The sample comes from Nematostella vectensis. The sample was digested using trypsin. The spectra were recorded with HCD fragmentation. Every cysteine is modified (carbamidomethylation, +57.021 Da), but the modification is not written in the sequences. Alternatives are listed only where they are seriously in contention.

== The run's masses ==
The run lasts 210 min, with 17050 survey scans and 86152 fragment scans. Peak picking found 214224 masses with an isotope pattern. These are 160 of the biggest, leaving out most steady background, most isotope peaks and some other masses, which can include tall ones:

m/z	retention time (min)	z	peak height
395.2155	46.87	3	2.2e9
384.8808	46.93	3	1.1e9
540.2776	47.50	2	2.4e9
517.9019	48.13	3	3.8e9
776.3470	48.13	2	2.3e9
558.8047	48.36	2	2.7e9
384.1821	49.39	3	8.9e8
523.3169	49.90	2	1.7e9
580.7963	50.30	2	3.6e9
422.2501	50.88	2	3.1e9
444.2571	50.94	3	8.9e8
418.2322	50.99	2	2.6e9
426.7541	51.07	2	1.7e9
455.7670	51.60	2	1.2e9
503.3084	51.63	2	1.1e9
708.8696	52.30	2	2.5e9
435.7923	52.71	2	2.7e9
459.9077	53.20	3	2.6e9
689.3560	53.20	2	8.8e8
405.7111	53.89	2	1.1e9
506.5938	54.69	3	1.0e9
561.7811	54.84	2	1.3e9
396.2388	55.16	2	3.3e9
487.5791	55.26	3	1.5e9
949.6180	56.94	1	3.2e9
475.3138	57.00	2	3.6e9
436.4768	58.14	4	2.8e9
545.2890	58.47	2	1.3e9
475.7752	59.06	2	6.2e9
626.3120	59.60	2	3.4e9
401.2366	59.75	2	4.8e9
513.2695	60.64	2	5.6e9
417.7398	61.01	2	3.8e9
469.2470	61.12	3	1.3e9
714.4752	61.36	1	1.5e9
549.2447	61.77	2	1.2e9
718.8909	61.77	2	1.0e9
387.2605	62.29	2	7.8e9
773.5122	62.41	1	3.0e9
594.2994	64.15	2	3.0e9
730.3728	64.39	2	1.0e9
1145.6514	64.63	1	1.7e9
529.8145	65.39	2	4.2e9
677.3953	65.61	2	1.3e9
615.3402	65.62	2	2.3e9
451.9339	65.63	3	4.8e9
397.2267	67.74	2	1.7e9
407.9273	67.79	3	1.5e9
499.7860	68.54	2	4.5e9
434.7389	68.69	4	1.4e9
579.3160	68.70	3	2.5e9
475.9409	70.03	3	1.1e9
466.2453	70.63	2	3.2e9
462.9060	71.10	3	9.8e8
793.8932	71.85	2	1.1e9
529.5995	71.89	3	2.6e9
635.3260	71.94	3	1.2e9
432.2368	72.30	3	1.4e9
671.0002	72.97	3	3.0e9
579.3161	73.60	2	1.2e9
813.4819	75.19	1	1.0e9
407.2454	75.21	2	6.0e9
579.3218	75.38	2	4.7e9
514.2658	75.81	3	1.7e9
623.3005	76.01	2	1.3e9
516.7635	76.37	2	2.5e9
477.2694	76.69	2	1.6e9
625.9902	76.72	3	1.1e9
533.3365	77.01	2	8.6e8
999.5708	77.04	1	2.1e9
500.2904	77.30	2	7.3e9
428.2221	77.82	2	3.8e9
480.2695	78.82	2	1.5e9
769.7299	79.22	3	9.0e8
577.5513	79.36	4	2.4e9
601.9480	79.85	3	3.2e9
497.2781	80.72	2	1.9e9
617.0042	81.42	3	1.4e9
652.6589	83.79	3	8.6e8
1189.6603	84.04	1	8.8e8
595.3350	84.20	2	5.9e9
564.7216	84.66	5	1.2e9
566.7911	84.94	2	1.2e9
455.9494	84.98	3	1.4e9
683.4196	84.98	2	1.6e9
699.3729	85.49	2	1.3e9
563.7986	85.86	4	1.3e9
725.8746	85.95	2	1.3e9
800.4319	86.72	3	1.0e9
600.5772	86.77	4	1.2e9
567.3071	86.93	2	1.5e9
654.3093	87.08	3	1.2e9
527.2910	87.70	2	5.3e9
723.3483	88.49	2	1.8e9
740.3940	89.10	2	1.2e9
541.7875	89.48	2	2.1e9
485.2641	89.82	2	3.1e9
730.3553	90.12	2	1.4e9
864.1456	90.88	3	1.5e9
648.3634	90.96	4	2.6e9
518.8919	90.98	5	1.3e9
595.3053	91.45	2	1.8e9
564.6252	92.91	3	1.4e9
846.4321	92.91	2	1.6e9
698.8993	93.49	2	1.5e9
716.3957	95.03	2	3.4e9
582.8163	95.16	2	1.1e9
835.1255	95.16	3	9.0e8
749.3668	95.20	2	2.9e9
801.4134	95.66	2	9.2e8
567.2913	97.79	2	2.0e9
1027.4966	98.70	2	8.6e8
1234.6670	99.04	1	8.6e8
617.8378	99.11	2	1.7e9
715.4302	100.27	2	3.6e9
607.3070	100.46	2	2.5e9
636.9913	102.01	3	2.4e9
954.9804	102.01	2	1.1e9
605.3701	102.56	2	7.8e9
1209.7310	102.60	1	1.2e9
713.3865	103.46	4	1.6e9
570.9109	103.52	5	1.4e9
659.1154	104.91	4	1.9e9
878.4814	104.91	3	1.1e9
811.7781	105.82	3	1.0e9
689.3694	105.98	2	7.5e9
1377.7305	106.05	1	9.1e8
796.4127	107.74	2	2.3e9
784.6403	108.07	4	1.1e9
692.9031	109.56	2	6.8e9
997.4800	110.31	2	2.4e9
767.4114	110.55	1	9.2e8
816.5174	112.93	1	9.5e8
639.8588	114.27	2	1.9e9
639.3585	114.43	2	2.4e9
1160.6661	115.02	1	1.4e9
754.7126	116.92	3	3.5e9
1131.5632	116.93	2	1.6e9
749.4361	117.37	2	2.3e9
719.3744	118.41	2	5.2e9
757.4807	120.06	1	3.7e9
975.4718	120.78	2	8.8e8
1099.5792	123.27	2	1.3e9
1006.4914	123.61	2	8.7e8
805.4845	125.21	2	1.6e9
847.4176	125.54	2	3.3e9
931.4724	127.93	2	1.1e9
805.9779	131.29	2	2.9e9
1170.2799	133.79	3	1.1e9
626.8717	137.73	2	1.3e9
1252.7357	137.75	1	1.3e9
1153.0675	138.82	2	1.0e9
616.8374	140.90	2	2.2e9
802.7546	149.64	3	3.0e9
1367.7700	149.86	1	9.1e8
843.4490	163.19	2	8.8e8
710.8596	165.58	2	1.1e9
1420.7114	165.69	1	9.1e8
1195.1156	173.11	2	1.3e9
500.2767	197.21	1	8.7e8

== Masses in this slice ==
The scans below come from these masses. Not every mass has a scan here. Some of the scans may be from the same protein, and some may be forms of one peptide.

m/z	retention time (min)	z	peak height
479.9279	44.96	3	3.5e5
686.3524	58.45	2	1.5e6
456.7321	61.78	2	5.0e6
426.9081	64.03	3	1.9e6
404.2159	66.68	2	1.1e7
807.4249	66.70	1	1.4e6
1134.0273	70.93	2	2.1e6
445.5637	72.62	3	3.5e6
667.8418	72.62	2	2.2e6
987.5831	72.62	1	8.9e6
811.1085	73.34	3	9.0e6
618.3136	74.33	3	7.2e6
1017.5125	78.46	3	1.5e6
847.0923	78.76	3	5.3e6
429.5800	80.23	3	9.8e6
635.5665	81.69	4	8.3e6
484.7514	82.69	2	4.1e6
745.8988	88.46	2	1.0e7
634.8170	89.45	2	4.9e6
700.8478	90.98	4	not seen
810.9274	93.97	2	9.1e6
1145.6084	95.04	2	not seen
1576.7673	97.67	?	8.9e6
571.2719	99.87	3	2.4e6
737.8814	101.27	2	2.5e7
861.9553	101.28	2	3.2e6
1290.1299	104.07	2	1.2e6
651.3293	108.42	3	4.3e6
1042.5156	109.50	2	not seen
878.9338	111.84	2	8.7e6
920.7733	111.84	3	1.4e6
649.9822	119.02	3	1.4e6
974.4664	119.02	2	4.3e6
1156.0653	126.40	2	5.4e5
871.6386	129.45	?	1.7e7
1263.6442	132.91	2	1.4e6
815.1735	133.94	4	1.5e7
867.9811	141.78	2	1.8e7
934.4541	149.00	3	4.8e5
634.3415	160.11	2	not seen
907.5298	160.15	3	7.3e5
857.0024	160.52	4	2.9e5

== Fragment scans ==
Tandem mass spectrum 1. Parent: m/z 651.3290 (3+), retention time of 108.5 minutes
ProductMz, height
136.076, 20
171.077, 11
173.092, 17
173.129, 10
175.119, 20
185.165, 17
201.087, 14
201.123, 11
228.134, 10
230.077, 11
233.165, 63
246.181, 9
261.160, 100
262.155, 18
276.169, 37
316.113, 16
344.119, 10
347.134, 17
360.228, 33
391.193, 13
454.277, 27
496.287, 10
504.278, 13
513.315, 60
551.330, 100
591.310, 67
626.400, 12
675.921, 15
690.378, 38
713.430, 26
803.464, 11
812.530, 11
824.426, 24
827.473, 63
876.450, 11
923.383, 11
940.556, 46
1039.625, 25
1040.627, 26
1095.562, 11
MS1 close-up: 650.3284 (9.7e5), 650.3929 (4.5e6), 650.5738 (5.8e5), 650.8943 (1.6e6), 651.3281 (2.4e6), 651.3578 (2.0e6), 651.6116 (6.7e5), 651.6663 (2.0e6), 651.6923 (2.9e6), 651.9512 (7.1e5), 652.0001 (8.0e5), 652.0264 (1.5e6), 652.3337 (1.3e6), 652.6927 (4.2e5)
Peaks accounted for:
175.119 y1 +R
391.193 y3 +ES
504.278 y4 +I
591.310 y5 +S
690.378 y6 +V
803.464 y7 +L
1095.562 y9 +EY
876.450 y14(2+)
201.087 b2 +AE
316.113 b3 +D
173.092 a2
136.076 immonium Y
Interpretation: AEDLNWKEYLVSIESR
Confidence: very high

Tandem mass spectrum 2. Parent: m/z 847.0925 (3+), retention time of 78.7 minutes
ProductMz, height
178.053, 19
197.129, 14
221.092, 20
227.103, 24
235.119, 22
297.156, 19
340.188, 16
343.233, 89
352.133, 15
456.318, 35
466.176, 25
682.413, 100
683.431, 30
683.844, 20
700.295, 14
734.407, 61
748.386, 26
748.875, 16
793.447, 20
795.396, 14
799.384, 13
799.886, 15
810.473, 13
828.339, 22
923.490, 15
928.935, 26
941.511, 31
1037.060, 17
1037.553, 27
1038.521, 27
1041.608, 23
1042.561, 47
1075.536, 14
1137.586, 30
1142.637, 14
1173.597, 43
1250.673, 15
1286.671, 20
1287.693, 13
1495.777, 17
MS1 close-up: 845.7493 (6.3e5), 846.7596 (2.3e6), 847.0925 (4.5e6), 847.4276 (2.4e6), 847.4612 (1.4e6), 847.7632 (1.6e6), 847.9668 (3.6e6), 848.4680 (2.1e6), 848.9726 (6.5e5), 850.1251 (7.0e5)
Peaks accounted for:
343.233 y3 +PVK
456.318 y4 +L
682.413 y6 +PE
1287.693 y11
1037.553 y18(2+)
221.092 b2 +YG
352.133 b3 +M
466.176 b4 +N
700.295 b6 +PH
828.339 b7 +Q
748.875 b13(2+)
799.384 b14(2+) +T
793.447 y7-H2O
297.156 int PAQ
340.188 int PEL
799.886 b14(2+)+i
Interpretation: YGMNPHQKPAQLMTMEPELPVK
Confidence: very high

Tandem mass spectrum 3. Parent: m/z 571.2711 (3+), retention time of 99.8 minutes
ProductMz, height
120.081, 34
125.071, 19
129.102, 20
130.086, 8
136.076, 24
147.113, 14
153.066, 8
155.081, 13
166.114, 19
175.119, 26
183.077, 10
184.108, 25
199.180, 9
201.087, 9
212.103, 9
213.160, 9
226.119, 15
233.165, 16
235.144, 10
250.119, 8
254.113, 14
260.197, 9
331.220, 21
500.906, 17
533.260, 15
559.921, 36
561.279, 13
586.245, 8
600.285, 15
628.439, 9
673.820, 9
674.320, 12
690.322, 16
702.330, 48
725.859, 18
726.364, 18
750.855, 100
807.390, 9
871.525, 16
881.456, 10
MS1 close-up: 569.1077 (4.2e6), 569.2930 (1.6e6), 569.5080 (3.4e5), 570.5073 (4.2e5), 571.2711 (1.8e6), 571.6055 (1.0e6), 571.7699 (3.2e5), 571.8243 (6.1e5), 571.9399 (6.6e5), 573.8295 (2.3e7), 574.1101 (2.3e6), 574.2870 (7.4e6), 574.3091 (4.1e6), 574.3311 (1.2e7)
Peaks accounted for:
175.119 y1 +R
331.220 y2 +R
166.114 y2(2+)
561.279 y4 +DD
600.285 y9(2+)
673.820 y10(2+) +F
702.330 y11(2+) +G
750.855 y12(2+) +P
500.906 y12(3+)
533.260 y13(3+) +P
212.103 b2 +NP
184.108 a2
155.081 int PG
120.081 immonium F
674.320 y10(2+)+i
Interpretation: NPPGFAFCIFDDRR
Confidence: low
Other possibilities: NPPGFAFCVFEDRR - low

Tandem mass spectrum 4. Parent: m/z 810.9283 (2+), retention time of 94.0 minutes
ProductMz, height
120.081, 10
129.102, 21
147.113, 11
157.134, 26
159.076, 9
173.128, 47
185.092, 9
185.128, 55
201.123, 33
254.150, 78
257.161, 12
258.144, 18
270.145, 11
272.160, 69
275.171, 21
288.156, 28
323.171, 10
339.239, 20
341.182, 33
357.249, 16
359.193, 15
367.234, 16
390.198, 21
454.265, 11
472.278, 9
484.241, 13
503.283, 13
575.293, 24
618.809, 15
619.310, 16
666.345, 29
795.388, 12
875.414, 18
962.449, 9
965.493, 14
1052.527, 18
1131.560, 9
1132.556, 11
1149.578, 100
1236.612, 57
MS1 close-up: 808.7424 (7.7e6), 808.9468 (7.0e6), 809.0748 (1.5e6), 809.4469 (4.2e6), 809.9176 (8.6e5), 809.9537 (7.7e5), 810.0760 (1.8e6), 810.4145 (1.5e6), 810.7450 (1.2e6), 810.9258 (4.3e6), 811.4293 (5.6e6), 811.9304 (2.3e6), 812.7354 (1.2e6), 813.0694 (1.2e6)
Peaks accounted for:
147.113 y1 +K
275.171 y2 +Q
390.198 y3 +D
503.283 y4 +L
666.345 y5 +Y
795.388 y6 +E
965.493 y8 +GL
1052.527 y9 +S
1149.578 y10 +P
575.293 y10(2+)
1236.612 y11 +S
618.809 y11(2+)
185.128 b2 +LA
272.160 b3 +S
472.278 b5 +IS
129.102 y1-H2O
257.161 y2-H2O
258.144 y2-NH3
1131.560 y10-H2O
1132.556 y10-NH3
254.150 b3-H2O
367.234 b4-H2O
454.265 b5-H2O
157.134 a2
159.076 int AS
173.128 int SI-CO
185.092 int SP
201.123 int SI
270.145 int SIS-H2O
288.156 int SIS
359.193 int ASIS
484.241 int PSGLE
619.310 y11(2+)+i
Interpretation: LASISPSGLEYLDQK
Confidence: very high

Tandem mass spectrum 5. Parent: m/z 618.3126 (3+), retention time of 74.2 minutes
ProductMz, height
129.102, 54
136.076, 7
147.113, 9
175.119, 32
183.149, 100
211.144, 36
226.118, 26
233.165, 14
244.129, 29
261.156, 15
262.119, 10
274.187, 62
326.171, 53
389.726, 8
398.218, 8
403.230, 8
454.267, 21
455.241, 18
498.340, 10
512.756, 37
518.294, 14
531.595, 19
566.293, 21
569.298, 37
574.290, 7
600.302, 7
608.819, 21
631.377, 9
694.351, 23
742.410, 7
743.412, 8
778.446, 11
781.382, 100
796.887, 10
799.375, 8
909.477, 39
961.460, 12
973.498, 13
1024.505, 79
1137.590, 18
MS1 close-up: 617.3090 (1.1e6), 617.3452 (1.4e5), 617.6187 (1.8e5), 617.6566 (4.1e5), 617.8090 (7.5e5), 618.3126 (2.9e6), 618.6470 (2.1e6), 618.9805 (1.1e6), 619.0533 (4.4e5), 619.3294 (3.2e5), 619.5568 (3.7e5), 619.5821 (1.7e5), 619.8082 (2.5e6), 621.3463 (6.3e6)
Peaks accounted for:
147.113 y1 +K
518.294 y4 +KEN
631.377 y5 +L
778.446 y6 +F
389.726 y6(2+)
531.595 y13(3+)
261.156 b2 +FL
398.218 b3 +H
799.375 b7
796.887 b13(2+)
129.102 y1-H2O
244.129 y2-NH3
233.165 a2
Interpretation: FLHENASFEFLKENK
Confidence: high

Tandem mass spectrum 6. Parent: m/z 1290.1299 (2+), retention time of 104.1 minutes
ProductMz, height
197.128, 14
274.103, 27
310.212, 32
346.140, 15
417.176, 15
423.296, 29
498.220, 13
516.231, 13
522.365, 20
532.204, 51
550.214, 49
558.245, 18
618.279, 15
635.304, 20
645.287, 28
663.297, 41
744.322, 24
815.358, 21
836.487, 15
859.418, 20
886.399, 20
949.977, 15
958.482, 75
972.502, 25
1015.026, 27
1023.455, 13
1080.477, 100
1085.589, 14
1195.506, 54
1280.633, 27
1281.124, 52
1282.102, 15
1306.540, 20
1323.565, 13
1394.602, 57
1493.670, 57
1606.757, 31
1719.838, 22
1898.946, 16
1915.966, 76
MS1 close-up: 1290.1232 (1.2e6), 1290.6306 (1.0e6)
Peaks accounted for: no ion series assigned
Interpretation: unidentified

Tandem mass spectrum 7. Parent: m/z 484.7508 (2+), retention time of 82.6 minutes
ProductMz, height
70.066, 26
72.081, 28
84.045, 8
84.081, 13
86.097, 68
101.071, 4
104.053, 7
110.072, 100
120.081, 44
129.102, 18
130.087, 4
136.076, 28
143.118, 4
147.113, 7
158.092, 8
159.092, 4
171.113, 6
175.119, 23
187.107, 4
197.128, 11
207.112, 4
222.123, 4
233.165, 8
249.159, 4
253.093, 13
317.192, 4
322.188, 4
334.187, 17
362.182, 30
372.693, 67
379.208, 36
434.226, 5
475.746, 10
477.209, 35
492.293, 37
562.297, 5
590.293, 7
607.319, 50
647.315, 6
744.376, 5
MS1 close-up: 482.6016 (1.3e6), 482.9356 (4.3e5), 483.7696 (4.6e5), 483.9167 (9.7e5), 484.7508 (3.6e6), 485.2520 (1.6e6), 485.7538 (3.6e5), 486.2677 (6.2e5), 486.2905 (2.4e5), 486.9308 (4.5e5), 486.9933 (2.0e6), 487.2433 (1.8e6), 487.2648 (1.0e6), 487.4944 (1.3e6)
Peaks accounted for:
175.119 y1 +R
322.188 y2 +F
379.208 y3 +G
492.293 y4 +L
607.319 y5 +D
744.376 y6 +H
372.693 y6(2+)
362.182 b3 +[Gln->pyro-Glu]-QLH
477.209 b4 +D
590.293 b5 +L
647.315 b6 +G
158.092 y1-NH3
207.112 b2-H2O
84.045 a1
197.128 a2
334.187 a3
562.297 a5
475.746 precursor-H2O(2+)
143.118 int LG-CO
171.113 int LG
253.093 int HD
86.097 immonium L/I
101.071 immonium Q
110.072 immonium H
120.081 immonium F
Interpretation: [Gln->pyro-Glu]-QLHDLGFR
Confidence: very high

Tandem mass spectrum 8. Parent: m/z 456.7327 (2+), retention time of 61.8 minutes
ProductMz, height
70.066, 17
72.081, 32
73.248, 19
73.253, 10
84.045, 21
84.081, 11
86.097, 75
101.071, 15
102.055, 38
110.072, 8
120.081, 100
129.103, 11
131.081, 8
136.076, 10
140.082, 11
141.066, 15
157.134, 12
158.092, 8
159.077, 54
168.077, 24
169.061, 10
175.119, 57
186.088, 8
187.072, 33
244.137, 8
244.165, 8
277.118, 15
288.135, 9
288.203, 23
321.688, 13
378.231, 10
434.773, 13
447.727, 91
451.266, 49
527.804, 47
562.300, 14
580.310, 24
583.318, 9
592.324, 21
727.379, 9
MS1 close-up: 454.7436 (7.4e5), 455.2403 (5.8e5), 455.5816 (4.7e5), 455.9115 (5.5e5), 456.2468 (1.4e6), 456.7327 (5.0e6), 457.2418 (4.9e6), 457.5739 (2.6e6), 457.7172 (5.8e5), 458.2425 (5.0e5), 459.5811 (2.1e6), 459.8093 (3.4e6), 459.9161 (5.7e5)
Peaks accounted for:
175.119 y1 +R
288.203 y2 +I
451.266 y3 +Y
580.310 y4 +E
727.379 y5 +F
186.088 b2 +QG
562.300 y4-H2O
168.077 b2-H2O
169.061 b2-NH3
101.071 a1
158.092 a2
447.727 precursor-H2O(2+)
277.118 int FE
84.045 immonium E-H2O
86.097 immonium L/I
102.055 immonium E
120.081 immonium F
136.076 immonium Y
Interpretation: QGFEYIR
Confidence: very high

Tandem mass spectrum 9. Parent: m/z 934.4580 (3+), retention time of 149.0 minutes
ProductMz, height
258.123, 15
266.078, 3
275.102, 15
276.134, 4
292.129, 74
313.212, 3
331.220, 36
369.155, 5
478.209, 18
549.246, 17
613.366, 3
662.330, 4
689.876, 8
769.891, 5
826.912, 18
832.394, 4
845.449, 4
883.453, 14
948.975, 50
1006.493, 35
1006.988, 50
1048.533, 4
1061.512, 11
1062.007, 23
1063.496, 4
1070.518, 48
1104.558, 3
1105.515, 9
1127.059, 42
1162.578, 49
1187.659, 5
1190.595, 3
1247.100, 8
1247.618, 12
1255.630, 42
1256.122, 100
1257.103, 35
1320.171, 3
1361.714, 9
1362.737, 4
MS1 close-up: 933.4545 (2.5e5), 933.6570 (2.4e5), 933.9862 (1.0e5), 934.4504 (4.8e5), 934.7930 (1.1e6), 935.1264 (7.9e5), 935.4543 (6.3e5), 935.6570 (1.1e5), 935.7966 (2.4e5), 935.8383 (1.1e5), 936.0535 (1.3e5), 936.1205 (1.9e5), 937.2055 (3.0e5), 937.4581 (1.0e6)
Peaks accounted for:
331.220 y2 +RR
689.876 y11(2+)
769.891 y12(2+) +C
826.912 y13(2+) +N
883.453 y14(2+) +I
948.975 y15(2+) +M
1006.493 y16(2+) +D
1070.518 y17(2+) +Q
1127.059 y18(2+) +L
1162.578 y19(2+) +A
1255.630 y20(2+) +W
292.129 b2 +YQ
478.209 b3 +W
549.246 b4 +A
662.330 b5 +L
313.212 y2-H2O
1361.714 y11-NH3
1061.512 y17-H2O(2+)
1062.007 y17-NH3(2+)
1247.100 y20-NH3(2+)
275.102 b2-NH3
258.123 int WA
1006.988 y16(2+)+i
1256.122 y20(2+)+i
Interpretation: YQWALQDMINCPGFLEYLLDRR
Confidence: very high

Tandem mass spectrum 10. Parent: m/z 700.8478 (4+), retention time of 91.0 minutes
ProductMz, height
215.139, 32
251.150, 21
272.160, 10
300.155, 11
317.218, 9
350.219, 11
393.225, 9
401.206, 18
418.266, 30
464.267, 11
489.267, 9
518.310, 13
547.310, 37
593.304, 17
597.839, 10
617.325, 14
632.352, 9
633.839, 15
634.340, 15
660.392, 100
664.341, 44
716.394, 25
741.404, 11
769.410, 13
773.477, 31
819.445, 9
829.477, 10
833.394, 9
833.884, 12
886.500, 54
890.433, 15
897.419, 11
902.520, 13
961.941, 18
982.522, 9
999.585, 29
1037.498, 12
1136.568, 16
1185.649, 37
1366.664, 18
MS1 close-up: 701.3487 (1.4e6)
Peaks accounted for: no ion series assigned
Interpretation: unassigned

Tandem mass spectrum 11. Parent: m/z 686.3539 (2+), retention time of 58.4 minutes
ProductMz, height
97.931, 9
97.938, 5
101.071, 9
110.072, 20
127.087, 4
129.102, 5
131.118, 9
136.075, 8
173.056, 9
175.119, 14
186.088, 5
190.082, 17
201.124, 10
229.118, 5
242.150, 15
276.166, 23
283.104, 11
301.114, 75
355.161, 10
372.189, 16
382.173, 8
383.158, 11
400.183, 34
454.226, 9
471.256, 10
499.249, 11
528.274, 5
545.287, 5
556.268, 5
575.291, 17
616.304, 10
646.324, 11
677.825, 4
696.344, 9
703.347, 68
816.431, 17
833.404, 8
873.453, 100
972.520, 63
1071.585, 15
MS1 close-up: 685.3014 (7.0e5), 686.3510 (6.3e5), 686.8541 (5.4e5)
Peaks accounted for:
175.119 y1 +R
575.291 y5
646.324 y6 +A
703.347 y7 +G
816.431 y8 +I
873.453 y9 +G
972.520 y10 +V
1071.585 y11 +V
173.056 b2 +N[Deamidated]G
301.114 b3 +Q
400.183 b4 +V
499.249 b5 +V
556.268 b6 +G
283.104 b3-H2O
382.173 b4-H2O
383.158 b4-NH3
372.189 a4
471.256 a5
528.274 a6
186.088 int GQ
242.150 int IGA
101.071 immonium Q
Interpretation: N[Deamidated]GQVVGIGAGQQSR
Confidence: high

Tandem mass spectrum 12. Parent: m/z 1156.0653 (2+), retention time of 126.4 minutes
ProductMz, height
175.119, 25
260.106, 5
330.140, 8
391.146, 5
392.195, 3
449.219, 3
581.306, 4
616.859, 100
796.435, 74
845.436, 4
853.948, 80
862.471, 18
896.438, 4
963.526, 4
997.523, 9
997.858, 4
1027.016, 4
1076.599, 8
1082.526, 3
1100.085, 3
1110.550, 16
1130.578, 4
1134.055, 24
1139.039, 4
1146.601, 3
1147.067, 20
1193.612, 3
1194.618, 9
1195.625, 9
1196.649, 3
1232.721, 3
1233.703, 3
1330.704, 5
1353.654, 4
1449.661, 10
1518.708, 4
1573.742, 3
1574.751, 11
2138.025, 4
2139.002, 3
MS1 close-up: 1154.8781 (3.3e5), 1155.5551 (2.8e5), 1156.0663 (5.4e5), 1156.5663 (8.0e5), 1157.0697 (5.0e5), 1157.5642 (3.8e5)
Peaks accounted for:
175.119 y1 +R
581.306 y5
862.471 y8 +PLA
963.526 y9 +T
1076.599 y10 +L
1232.721 y11 +R
616.859 y11(2+)
796.435 y14(2+) +MLD
853.948 y15(2+) +D
260.106 b2 +VC
391.146 b3 +M
1449.661 b12
392.195 y3-NH3
1330.704 y12-NH3
1147.067 precursor-H2O(2+)
Interpretation: VCMVDDMLDRLTPLATAYAR
Confidence: very high

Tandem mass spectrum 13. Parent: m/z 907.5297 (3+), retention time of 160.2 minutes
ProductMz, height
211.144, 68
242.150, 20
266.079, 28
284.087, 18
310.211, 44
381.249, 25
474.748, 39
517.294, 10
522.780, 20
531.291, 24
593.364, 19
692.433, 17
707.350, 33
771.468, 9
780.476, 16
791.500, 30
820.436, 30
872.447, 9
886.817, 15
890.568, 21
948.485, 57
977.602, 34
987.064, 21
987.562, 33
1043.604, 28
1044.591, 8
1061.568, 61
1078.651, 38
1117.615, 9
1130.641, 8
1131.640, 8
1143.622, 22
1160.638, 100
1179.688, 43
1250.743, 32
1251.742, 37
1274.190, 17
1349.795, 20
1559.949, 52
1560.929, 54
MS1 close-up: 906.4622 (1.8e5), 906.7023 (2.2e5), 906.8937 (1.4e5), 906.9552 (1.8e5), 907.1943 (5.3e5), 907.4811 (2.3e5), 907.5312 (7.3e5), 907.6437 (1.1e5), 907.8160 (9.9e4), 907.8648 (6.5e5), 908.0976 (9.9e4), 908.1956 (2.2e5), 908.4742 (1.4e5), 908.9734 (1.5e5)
Peaks accounted for:
593.364 y5
692.433 y6 +V
791.500 y7 +V
890.568 y8 +V
977.602 y9 +S
1078.651 y10 +T
1179.688 y11 +T
1250.743 y12 +A
1349.795 y13 +V
1559.949 y15 +PL
780.476 y15(2+)
707.350 b6
820.436 b7 +L
948.485 b8 +Q
474.748 b8(2+)
1061.568 b9 +L
531.291 b9(2+)
1160.638 b10 +V
771.468 y15-H2O(2+)
522.780 b9-NH3(2+)
1143.622 b10-NH3
211.144 int PL
242.150 int LQ
310.211 int LVP
381.249 int PLVA
1251.742 y12+i
Interpretation: LDHNQVLQLVPLVATTSVVVYALVK with an M+1 precursor
Confidence: very high

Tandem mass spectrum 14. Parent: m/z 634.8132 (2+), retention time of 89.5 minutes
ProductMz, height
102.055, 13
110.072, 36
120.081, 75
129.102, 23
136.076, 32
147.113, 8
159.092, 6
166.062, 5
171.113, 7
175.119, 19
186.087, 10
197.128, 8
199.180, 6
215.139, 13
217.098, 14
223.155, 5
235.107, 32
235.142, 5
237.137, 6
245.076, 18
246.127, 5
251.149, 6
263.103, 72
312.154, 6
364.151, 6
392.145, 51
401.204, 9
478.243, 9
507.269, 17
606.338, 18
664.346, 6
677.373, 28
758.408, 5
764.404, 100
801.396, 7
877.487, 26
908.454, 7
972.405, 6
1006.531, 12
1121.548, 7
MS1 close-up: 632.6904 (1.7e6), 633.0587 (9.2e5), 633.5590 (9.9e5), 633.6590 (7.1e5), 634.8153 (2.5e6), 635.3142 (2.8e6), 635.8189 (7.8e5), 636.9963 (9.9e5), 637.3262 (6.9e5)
Peaks accounted for:
175.119 y1 +R
507.269 y4 +NFA
606.338 y5 +V
677.373 y6 +A
764.404 y7 +S
877.487 y8 +I
1006.531 y9 +E
1121.548 y10 +D
263.103 b2 +FD
392.145 b3 +E
235.107 a2
364.151 a3
171.113 int AV
245.076 int DE
401.204 int EISA
102.055 immonium E
120.081 immonium F
Interpretation: FDEISAVNFAR
Confidence: high

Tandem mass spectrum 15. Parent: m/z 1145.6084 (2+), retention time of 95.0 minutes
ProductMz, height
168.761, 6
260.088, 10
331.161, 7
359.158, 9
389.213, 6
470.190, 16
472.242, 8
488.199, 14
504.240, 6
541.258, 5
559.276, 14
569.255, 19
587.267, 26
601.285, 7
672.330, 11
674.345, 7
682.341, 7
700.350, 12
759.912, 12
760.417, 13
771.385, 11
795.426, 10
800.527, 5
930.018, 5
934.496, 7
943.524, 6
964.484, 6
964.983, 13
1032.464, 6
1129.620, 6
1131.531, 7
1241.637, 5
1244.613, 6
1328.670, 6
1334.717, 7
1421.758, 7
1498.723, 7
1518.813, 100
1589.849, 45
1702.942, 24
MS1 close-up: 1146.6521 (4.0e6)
Peaks accounted for:
800.527 y7
1334.717 y11
1421.758 y12 +S
1518.813 y13 +P
759.912 y13(2+)
1589.849 y14 +A
795.426 y14(2+)
1702.942 y15 +I
930.018 y17(2+) +GV
488.199 b5
587.267 b6 +V
700.350 b7 +I
771.385 b8 +A
470.190 b5-H2O
569.255 b6-H2O
682.341 b7-H2O
260.088 int SDG
359.158 int VSDG
760.417 y13(2+)+i
Interpretation: EVSDGVIAPSYQNEALEVLKK with an M+1 precursor
Confidence: high

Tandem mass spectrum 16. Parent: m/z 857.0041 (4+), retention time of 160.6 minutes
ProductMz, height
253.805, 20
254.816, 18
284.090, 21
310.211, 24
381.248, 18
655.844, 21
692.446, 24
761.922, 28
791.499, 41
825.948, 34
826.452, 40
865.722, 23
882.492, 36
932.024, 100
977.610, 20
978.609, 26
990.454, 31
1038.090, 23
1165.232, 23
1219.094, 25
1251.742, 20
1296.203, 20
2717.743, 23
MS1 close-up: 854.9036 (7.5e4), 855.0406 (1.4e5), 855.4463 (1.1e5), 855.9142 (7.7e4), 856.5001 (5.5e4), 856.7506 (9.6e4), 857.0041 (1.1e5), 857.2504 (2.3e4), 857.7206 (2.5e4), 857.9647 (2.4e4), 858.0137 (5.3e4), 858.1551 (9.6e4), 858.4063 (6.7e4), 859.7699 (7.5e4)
Peaks accounted for:
791.499 y7
655.844 b12(2+)
761.922 b14(2+) +VL
825.948 b15(2+) +Q
882.492 b16(2+) +L
932.024 b17(2+) +V
310.211 int LVP
381.248 int PLVA
826.452 b15(2+)+i
Interpretation: SIGGIFKLDHNQVLQLVPLVATTSVVVYALVK with an M+3 precursor
Confidence: high

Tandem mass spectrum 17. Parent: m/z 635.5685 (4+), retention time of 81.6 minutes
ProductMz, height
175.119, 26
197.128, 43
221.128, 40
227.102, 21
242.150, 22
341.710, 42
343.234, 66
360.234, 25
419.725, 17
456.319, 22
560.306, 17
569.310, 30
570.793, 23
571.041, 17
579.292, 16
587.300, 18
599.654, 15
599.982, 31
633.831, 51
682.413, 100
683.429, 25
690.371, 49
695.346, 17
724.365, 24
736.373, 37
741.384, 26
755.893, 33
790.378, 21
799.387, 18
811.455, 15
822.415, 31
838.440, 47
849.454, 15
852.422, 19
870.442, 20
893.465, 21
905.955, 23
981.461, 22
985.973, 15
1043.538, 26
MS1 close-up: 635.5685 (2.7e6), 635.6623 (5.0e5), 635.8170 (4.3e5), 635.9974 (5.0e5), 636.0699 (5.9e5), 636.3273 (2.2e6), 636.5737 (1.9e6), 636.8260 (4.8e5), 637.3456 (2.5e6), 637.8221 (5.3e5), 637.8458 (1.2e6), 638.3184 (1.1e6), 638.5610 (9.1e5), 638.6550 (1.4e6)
The same neutral mass as scan 2, at another charge, but 3 min later. Recurring here: scan 2's b14(2+), y3, y4 and y6.
Peaks accounted for:
343.234 y3 +PVK
456.319 y4 +L
682.413 y6 +PE
341.710 y6(2+)
811.455 y7 +E
1043.538 y9 +TM
799.387 b14(2+)
790.378 b14-H2O(2+)
Interpretation: YGMNPHQKPAQLMTMEPELPVK
Confidence: high

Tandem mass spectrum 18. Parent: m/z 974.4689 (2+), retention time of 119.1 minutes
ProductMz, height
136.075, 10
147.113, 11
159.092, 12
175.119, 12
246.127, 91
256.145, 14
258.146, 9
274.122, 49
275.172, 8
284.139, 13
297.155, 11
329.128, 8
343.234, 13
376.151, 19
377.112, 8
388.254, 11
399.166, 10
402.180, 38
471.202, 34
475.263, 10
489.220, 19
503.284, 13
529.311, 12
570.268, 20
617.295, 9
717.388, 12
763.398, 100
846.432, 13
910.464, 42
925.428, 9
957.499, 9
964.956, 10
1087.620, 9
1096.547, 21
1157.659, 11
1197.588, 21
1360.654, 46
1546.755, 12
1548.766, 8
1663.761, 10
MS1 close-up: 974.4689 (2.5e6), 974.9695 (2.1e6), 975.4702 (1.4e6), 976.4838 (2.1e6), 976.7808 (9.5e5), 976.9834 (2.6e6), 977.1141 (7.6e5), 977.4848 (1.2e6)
Peaks accounted for:
147.113 y1 +K
275.172 y2 +Q
388.254 y3 +I
503.284 y4 +D
763.398 y6 +PY
910.464 y7 +F
1096.547 y8 +W
1197.588 y9 +T
1360.654 y10 +Y
1546.755 y12 +SV
274.122 b2 +CI
402.180 b3 +Q
258.146 y2-NH3
471.202 b4-H2O
570.268 b5-H2O
246.127 a2
376.151 int PYD
617.295 int PYDIQ
136.075 immonium Y
159.092 immonium W
Interpretation: CIQSVYTWFPYDIQK
Confidence: very high

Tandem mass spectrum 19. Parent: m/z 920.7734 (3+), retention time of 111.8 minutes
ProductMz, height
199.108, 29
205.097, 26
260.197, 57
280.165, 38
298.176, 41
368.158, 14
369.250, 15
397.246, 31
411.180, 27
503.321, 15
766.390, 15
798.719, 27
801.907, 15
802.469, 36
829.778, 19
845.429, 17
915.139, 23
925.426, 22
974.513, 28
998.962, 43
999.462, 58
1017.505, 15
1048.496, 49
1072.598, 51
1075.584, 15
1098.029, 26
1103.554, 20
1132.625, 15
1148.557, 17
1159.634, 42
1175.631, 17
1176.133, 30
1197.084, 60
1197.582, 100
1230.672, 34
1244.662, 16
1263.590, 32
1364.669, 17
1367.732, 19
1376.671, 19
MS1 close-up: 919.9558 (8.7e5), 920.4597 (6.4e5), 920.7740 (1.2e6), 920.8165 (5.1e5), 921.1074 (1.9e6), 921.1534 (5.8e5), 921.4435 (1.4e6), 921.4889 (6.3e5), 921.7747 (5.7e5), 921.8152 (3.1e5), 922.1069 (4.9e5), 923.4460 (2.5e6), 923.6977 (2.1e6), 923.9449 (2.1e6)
Peaks accounted for:
260.197 y2 +IK
503.321 y4 +KD
802.469 y7 +GIE
974.513 y9 +GD
1103.554 y10 +E
1263.590 y11 +C
1376.671 y12 +L
925.426 y16(2+)
998.962 y17(2+) +F
1048.496 y18(2+) +V
1098.029 y19(2+) +V
1148.557 y20(2+) +T
1197.084 y21(2+) +P
205.097 b2 +GF
368.158 b3 +Y
280.165 int PTV-H2O
298.176 int PTV
397.246 int PTVV
999.462 y17(2+)+i
1197.582 y21(2+)+i
Interpretation: GFYPTVVFTENELCEGDGIEKDIK
Confidence: very high

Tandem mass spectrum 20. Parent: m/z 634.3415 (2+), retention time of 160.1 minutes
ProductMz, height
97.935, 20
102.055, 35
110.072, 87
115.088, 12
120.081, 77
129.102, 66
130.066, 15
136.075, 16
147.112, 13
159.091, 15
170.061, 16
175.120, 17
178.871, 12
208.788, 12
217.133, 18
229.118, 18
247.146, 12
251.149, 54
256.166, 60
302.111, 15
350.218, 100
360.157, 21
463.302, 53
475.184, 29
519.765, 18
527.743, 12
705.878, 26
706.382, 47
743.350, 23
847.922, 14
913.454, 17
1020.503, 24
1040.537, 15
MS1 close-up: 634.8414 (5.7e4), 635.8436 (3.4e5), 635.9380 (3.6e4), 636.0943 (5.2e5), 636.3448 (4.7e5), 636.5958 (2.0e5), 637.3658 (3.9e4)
Peaks accounted for: no ion series assigned
Interpretation: unassigned

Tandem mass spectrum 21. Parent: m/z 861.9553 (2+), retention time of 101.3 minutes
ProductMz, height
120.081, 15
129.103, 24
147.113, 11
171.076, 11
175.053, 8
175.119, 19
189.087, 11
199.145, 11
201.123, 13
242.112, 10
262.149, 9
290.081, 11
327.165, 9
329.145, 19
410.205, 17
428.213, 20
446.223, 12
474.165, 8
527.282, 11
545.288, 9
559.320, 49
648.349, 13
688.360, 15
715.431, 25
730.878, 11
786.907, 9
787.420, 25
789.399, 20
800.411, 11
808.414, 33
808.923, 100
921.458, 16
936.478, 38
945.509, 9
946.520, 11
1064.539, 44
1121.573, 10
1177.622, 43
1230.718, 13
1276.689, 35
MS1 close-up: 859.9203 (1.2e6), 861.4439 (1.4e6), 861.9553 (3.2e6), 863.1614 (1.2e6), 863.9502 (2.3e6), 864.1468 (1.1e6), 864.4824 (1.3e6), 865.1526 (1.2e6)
Peaks accounted for:
175.119 y1 +R
262.149 y2 +S
559.320 y5 +PSL
688.360 y6 +E
789.399 y7 +T
936.478 y8 +F
1064.539 y9 +Q
1177.622 y10 +L
1276.689 y11 +V
189.087 b2 +TS
446.223 b5 +ASV
545.288 b6 +V
171.076 b2-H2O
242.112 b3-H2O
329.145 b4-H2O
428.213 b5-H2O
527.282 b6-H2O
199.145 int VV
201.123 int SL
120.081 immonium F
Interpretation: TSASVVLQFTEPSLSR with an M+1 precursor
Confidence: very high

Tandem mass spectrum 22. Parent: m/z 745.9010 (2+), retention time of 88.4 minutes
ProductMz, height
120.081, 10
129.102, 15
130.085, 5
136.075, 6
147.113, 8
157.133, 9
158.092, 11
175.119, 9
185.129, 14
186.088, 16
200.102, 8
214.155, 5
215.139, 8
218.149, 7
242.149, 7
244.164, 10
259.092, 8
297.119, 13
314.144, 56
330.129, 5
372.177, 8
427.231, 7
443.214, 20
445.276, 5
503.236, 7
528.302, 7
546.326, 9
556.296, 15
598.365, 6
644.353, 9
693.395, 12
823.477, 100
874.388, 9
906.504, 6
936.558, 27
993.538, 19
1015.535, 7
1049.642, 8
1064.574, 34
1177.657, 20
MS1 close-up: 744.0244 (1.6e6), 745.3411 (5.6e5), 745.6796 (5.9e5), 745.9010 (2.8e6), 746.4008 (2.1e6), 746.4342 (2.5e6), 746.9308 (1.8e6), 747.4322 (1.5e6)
Peaks accounted for:
147.113 y1 +K
218.149 y2 +A
445.276 y4 +NL
546.326 y5 +T
693.395 y6 +F
906.504 y8 +NV
993.538 y9 +S
1064.574 y10 +A
1177.657 y11 +I
186.088 b2 +NA
314.144 b3 +Q
427.231 b4 +I
129.102 y1-H2O
130.085 y1-NH3
644.353 y12-H2O(2+)
297.119 b3-NH3
158.092 a2
157.133 int IA-CO
185.129 int IA
200.102 int AQ
214.155 int QI-CO
242.149 int QI
120.081 immonium F
Interpretation: NAQIASNVFTNLAK
Confidence: very high

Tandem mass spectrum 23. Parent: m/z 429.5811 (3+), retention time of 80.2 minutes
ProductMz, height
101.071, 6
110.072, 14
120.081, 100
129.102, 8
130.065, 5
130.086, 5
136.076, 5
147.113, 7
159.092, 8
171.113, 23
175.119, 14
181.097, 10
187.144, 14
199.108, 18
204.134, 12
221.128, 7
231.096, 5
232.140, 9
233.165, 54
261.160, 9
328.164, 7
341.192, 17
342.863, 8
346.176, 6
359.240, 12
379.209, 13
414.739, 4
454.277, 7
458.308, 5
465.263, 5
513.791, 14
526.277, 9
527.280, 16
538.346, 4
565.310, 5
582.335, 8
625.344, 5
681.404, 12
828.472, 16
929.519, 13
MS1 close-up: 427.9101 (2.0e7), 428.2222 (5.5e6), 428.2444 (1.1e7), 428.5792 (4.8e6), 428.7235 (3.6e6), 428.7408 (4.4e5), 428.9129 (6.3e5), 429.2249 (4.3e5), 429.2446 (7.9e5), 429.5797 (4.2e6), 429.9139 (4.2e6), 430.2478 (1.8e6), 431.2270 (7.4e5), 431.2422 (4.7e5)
Peaks accounted for:
147.113 y1 +K
204.134 y2 +G
341.192 y3 +H
454.277 y4 +L
582.335 y5 +Q
681.404 y6 +V
828.472 y7 +F
414.739 y7(2+)
929.519 y8 +T
465.263 y8(2+)
513.791 y9(2+) +P
342.863 y9(3+)
261.160 b2 +IF
129.102 y1-H2O
130.086 y1-NH3
565.310 y5-NH3
233.165 a2
171.113 int PT-CO
181.097 int PT-H2O
199.108 int PT
328.164 int FPT-H2O
346.176 int FPT
379.209 int QLH
101.071 immonium Q
110.072 immonium H
120.081 immonium F
Interpretation: IFPTFVQLHGK
Confidence: very high

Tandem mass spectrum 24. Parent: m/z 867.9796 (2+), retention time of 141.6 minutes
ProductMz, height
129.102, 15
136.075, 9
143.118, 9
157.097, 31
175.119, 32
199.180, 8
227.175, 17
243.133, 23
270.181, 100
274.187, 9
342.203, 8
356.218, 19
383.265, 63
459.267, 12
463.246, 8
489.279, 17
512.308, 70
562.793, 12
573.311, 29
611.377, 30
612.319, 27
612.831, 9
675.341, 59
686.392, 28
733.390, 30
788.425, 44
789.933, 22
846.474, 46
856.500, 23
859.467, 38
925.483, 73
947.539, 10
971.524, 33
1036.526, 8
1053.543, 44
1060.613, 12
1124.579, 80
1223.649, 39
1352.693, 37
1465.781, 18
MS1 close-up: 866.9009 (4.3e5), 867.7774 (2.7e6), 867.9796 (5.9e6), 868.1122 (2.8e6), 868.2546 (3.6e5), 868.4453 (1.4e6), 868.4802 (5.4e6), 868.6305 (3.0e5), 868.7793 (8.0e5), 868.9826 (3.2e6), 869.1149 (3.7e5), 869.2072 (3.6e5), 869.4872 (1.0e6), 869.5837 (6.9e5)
Peaks accounted for: no ion series assigned
Interpretation: unidentified

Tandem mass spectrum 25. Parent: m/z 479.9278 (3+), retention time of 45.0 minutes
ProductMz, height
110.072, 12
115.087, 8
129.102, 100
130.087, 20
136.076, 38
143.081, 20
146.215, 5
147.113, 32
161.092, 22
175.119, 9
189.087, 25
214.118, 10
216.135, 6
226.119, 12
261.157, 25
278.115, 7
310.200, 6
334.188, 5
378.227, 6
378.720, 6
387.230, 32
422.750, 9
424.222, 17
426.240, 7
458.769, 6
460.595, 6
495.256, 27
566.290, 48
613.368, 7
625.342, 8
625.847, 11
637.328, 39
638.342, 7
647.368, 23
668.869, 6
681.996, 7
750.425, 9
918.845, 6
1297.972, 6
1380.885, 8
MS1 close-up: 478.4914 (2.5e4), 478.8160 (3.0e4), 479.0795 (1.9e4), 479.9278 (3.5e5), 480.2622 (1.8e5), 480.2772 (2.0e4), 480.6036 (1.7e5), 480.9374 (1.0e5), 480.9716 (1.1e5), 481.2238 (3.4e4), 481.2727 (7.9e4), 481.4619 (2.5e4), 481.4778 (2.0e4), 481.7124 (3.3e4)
Peaks accounted for:
147.113 y1 +K
261.157 y2 +N
424.222 y3 +Y
495.256 y4 +A
566.290 y5 +A
637.328 y6 +A
750.425 y7 +L
625.342 y11(2+)
668.869 y12(2+) +S
189.087 b2 +TS
129.102 y1-H2O
130.087 y1-NH3
161.092 a2
115.087 int AA-CO
143.081 int AA
214.118 int AAA
216.135 int SK
278.115 int YN
136.076 immonium Y
625.847 y11(2+)+i
Interpretation: TSKKDQLAAAYNK
Confidence: very high

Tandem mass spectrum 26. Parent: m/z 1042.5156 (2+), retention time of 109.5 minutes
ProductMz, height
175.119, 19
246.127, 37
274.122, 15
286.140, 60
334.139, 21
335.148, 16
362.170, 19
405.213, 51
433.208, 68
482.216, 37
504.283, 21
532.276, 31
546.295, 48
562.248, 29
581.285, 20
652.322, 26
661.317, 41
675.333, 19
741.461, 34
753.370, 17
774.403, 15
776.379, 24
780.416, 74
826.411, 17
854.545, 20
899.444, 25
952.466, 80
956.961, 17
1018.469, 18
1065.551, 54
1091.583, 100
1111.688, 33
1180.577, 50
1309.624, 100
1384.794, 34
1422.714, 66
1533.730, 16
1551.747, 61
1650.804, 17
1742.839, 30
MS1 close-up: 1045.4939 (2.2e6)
Peaks accounted for:
175.119 y1 +R
335.148 y2 +C
482.216 y3 +F
581.285 y4 +V
652.322 y5 +A
780.416 y6 +K
952.466 y8 +GD
1065.551 y9 +I
1180.577 y10 +D
1309.624 y11 +E
1422.714 y12 +I
1551.747 y13 +E
776.379 y13(2+)
1650.804 y14 +V
899.444 y15(2+) +F
956.961 y16(2+) +D
286.140 b3 +VAD
433.208 b4 +F
532.276 b5 +V
661.317 b6 +E
774.403 b7 +I
1018.469 b9 +ED
1533.730 y13-H2O
405.213 a4
504.283 a5
334.139 int ADF
362.170 int DFV
Interpretation: VADFVEIEDIGDKAVFCR with an M+1 precursor
Confidence: very high

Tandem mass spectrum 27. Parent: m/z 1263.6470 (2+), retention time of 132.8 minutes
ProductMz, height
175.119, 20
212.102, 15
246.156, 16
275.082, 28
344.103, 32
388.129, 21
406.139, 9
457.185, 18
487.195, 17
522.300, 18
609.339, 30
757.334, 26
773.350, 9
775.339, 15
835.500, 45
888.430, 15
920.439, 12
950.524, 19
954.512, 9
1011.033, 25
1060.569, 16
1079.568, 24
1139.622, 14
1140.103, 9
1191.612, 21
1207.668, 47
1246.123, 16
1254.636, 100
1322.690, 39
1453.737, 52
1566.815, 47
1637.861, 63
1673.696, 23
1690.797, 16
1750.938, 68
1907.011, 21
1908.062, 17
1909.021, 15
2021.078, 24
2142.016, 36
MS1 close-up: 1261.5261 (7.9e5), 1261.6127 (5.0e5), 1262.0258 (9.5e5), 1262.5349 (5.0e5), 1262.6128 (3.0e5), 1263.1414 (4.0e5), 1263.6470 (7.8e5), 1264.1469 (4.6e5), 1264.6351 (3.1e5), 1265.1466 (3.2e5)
Peaks accounted for:
175.119 y1 +R
246.156 y2 +A
522.300 y4 +YI
609.339 y5 +S
835.500 y7 +LL
950.524 y8 +D
1079.568 y9 +E
1207.668 y10 +K
1322.690 y11 +D
1453.737 y12 +M
1566.815 y13 +L
1637.861 y14 +A
1750.938 y15 +L
1907.011 y17 +GV
2021.078 y18 +N
1011.033 y18(2+)
1060.569 y19(2+) +V
1139.622 y21(2+) +GT
406.139 b4
775.339 b8
888.430 b9 +L
1690.797 b16
388.129 b4-H2O
487.195 b5-H2O
757.334 b8-H2O
1254.636 precursor-NH3(2+)
Interpretation: CSGTVNGVLALMDKEDLLSYIAR with an M+1 precursor
Confidence: very high

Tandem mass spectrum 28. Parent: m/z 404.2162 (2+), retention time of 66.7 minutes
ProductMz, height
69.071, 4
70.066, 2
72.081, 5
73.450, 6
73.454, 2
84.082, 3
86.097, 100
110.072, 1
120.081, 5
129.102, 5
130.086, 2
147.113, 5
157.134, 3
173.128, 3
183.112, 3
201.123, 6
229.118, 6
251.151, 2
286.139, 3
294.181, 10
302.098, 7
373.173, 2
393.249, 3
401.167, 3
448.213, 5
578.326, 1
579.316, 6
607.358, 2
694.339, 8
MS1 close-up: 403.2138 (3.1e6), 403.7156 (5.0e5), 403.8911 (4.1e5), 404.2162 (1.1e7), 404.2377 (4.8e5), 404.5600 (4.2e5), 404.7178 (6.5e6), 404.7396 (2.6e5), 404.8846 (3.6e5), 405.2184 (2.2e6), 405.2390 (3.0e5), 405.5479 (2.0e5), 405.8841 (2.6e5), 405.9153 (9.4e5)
Peaks accounted for:
147.113 y1 +K
294.181 y2 +F
393.249 y3 +V
579.316 y5 +AD
694.339 y6 +D
229.118 b2 +ID
129.102 y1-H2O
130.086 y1-NH3
201.123 a2
286.139 int ADV
302.098 int DAD
401.167 int DADV
72.081 immonium V
84.082 immonium K-NH3
86.097 immonium L/I
120.081 immonium F
Interpretation: IDADVFK
Confidence: very high

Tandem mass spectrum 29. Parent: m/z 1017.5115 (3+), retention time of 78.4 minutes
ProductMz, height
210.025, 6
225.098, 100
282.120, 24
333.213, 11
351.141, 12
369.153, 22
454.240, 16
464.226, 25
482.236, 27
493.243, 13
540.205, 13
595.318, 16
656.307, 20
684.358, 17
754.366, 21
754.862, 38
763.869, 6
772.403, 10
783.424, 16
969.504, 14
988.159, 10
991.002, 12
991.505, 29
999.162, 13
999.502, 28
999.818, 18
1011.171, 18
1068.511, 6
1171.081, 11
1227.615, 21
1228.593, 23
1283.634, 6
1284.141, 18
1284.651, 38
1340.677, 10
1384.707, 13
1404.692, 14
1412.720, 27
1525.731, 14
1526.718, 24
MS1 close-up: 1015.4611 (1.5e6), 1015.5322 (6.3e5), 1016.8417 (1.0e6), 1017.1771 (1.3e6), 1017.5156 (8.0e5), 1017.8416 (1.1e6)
Peaks accounted for:
333.213 y3 +VSK
493.243 y4 +C
656.307 y5 +Y
991.002 y17(2+)
1227.615 y21(2+)
1284.141 y22(2+) +I
1340.677 y23(2+) +I
1412.720 y25(2+) +GS
225.098 b2 +SH
282.120 b3 +G
369.153 b4 +S
482.236 b5 +I
595.318 b6 +I
1068.511 b10
351.141 b4-H2O
464.226 b5-H2O
969.504 b18-H2O(2+)
454.240 a5
1011.171 precursor-NH3(3+)
991.505 y17(2+)+i
1284.651 y22(2+)+i
Interpretation: SHGSIINMIDIHAERPLANHSVYCVSK with an M+2 precursor
Confidence: high

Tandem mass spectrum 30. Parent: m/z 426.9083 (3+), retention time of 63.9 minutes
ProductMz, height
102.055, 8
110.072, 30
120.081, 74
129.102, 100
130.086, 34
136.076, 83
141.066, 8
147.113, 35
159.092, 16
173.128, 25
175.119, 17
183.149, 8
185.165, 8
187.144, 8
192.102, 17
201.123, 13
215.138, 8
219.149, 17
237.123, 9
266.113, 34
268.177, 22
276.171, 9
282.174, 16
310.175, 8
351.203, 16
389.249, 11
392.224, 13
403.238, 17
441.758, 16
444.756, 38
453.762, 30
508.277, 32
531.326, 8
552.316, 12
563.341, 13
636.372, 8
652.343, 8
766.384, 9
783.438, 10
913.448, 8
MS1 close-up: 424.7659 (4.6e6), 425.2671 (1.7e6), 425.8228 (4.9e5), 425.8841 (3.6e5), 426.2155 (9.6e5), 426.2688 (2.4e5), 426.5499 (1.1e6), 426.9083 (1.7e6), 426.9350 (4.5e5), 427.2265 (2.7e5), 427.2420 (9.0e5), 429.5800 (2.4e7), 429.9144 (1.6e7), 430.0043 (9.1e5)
Peaks accounted for:
147.113 y1 +K
310.175 y2 +Y
508.277 y4 +PT
636.372 y5 +K
783.438 y6 +F
392.224 y6(2+)
441.758 y7(2+) +V
129.102 y1-H2O
130.086 y1-NH3
266.113 b3-H2O
102.055 a1
276.171 int FK
120.081 immonium F
136.076 immonium Y
Interpretation: EGPLVFKPTYK
Confidence: very high

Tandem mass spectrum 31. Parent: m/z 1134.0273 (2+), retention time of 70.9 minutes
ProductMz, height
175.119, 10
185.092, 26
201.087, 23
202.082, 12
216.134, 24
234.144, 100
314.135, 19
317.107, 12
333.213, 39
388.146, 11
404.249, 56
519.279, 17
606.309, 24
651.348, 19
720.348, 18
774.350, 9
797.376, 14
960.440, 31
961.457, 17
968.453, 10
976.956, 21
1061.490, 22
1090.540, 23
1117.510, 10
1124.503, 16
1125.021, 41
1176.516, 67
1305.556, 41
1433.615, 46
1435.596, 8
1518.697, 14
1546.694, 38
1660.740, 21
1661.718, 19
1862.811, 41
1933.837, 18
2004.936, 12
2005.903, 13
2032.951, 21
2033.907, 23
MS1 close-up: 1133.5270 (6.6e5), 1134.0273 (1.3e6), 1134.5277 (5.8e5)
Peaks accounted for: no ion series assigned
Interpretation: not identified

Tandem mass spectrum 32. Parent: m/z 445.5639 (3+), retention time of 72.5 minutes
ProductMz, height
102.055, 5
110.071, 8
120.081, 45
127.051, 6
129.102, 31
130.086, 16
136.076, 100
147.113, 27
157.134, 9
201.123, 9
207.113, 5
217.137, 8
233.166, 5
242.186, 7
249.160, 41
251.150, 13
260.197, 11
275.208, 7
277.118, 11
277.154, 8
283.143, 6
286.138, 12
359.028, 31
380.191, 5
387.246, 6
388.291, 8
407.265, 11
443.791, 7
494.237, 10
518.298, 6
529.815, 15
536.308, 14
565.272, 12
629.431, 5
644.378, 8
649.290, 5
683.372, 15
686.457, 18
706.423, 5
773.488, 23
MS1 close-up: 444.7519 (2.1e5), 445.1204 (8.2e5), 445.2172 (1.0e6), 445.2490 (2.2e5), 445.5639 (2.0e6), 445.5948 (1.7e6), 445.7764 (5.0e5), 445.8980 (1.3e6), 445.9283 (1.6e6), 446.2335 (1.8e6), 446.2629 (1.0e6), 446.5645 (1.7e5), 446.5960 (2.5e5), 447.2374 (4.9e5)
Peaks accounted for:
147.113 y1 +K
260.197 y2 +L
407.265 y3 +F
536.308 y4 +E
683.372 y5 +F
251.150 b2 +LH
380.191 b3 +E
494.237 b4 +N
565.272 b5 +A
283.143 b5(2+)
129.102 y1-H2O
130.086 y1-NH3
242.186 y2-H2O
518.298 y4-H2O
102.055 immonium E
110.071 immonium H
120.081 immonium F
Interpretation: LHENASFEFLK
Confidence: very high

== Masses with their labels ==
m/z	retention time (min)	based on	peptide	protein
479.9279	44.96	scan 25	TSKKDQLAAAYNK	peptidylprolyl isomerase (A7SRS8)
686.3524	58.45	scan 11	N[Deamidated]GQVVGIGAGQQSR	Bifunctional purine biosynthesis protein ATIC (A7SFU6)
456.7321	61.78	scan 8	QGFEYIR	Bifunctional purine biosynthesis protein ATIC (A7SFU6)
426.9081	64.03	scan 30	EGPLVFKPTYK	Inositol polyphosphate-related phosphatase domain-containing protein (A7T4D0)
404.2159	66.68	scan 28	IDADVFK	Bifunctional purine biosynthesis protein ATIC (A7SFU6)
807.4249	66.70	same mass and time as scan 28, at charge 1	IDADVFK	Bifunctional purine biosynthesis protein ATIC (A7SFU6)
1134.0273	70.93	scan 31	not assigned	-
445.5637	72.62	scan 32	LHENASFEFLK	peptidylprolyl isomerase (A7SRS8)
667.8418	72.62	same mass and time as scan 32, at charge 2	LHENASFEFLK	peptidylprolyl isomerase (A7SRS8)
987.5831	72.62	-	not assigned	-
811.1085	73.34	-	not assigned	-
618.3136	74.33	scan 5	FLHENASFEFLKENK	peptidylprolyl isomerase (A7SRS8)
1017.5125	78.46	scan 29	SHGSIINMIDIHAERPLANHSVYCVSK with an M+2 precursor	Pteridine reductase (A7RWI1)
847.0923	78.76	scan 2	YGMNPHQKPAQLMTMEPELPVK	Bifunctional purine biosynthesis protein ATIC (A7SFU6)
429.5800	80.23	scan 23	IFPTFVQLHGK	FACT complex subunit SSRP1 (A7SAG6)
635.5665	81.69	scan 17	YGMNPHQKPAQLMTMEPELPVK	Bifunctional purine biosynthesis protein ATIC (A7SFU6)
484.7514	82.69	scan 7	[Gln->pyro-Glu]-QLHDLGFR	Bifunctional purine biosynthesis protein ATIC (A7SFU6)
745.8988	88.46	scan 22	NAQIASNVFTNLAK	26S proteasome non-ATPase regulatory subunit 5 (A7SP09)
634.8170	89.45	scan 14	FDEISAVNFAR	FACT complex subunit SSRP1 (A7SAG6)
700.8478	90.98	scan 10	not assigned	-
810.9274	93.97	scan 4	LASISPSGLEYLDQK	26S proteasome non-ATPase regulatory subunit 5 (A7SP09)
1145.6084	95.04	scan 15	EVSDGVIAPSYQNEALEVLKK with an M+1 precursor	Bifunctional purine biosynthesis protein ATIC (A7SFU6)
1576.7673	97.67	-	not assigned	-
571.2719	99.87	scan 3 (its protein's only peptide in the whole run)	NPPGFAFCIFDDRR (uncertain)	RRM domain-containing protein (A7SYA7), if the peptide is right (rests on one peptide)
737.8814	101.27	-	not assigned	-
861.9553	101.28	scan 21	TSASVVLQFTEPSLSR with an M+1 precursor	Pteridine reductase (A7RWI1)
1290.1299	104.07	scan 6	not assigned	-
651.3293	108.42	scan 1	AEDLNWKEYLVSIESR	Pteridine reductase (A7RWI1)
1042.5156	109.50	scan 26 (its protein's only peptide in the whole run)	VADFVEIEDIGDKAVFCR with an M+1 precursor	Iron-binding zinc finger CDGSH type domain-containing protein (A7T1B0) (rests on one peptide)
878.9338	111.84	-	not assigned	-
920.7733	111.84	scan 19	GFYPTVVFTENELCEGDGIEKDIK	Pteridine reductase (A7RWI1)
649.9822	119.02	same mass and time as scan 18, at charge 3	CIQSVYTWFPYDIQK	Pteridine reductase (A7RWI1)
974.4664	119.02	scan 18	CIQSVYTWFPYDIQK	Pteridine reductase (A7RWI1)
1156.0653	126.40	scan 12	VCMVDDMLDRLTPLATAYAR	Bifunctional purine biosynthesis protein ATIC (A7SFU6)
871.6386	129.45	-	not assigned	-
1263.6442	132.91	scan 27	CSGTVNGVLALMDKEDLLSYIAR with an M+1 precursor	26S proteasome non-ATPase regulatory subunit 5 (A7SP09)
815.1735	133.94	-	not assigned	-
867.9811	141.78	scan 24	not assigned	-
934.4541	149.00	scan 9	YQWALQDMINCPGFLEYLLDRR	26S proteasome non-ATPase regulatory subunit 5 (A7SP09)
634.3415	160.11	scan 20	not assigned	-
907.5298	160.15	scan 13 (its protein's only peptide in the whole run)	LDHNQVLQLVPLVATTSVVVYALVK with an M+1 precursor	Iron-binding zinc finger CDGSH type domain-containing protein (A7T1B0) (rests on one peptide)
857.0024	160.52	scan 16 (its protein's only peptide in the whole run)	SIGGIFKLDHNQVLQLVPLVATTSVVVYALVK with an M+3 precursor	Iron-binding zinc finger CDGSH type domain-containing protein (A7T1B0) (rests on one peptide)

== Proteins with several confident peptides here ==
- Scans 1, 18, 19, 21 and 29: 5 peptides of Pteridine reductase (NEMVEDRAFT_v1g203195, A7RWI1). These scans cover residues 18-33, 105-120, 243-257, 261-284 and 449-475 of its 560 residues.
- Scans 2, 7, 8, 11, 12, 15, 17 and 28: 7 peptides of Bifunctional purine biosynthesis protein ATIC (NEMVEDRAFT_v1g170139, A7SFU6). These scans cover residues 26-33, 94-100, 211-232, 289-308, 339-359, 398-404 and 441-454 of its 595 residues.
- Scans 4, 9, 22 and 27: 4 peptides of 26S proteasome non-ATPase regulatory subunit 5 (NEMVEDRAFT_v1g246485, A7SP09). These scans cover residues 111-133, 142-155, 235-249 and 425-446 of its 505 residues.
- Scans 5, 25 and 32: 3 peptides of peptidylprolyl isomerase (NEMVEDRAFT_v1g129106, A7SRS8). These scans cover residues 27-41 and 52-64 of its 226 residues.
- Scans 13, 16 and 26: 3 peptides of Iron-binding zinc finger CDGSH type domain-containing protein (NEMVEDRAFT_v1g141604, A7T1B0). These scans cover residues 10-41 and 62-79 of its 114 residues.
- Scans 14 and 23: 2 peptides of FACT complex subunit SSRP1 (NEMVEDRAFT_v1g110962, A7SAG6). These scans cover residues 211-221 and 362-372 of its 451 residues.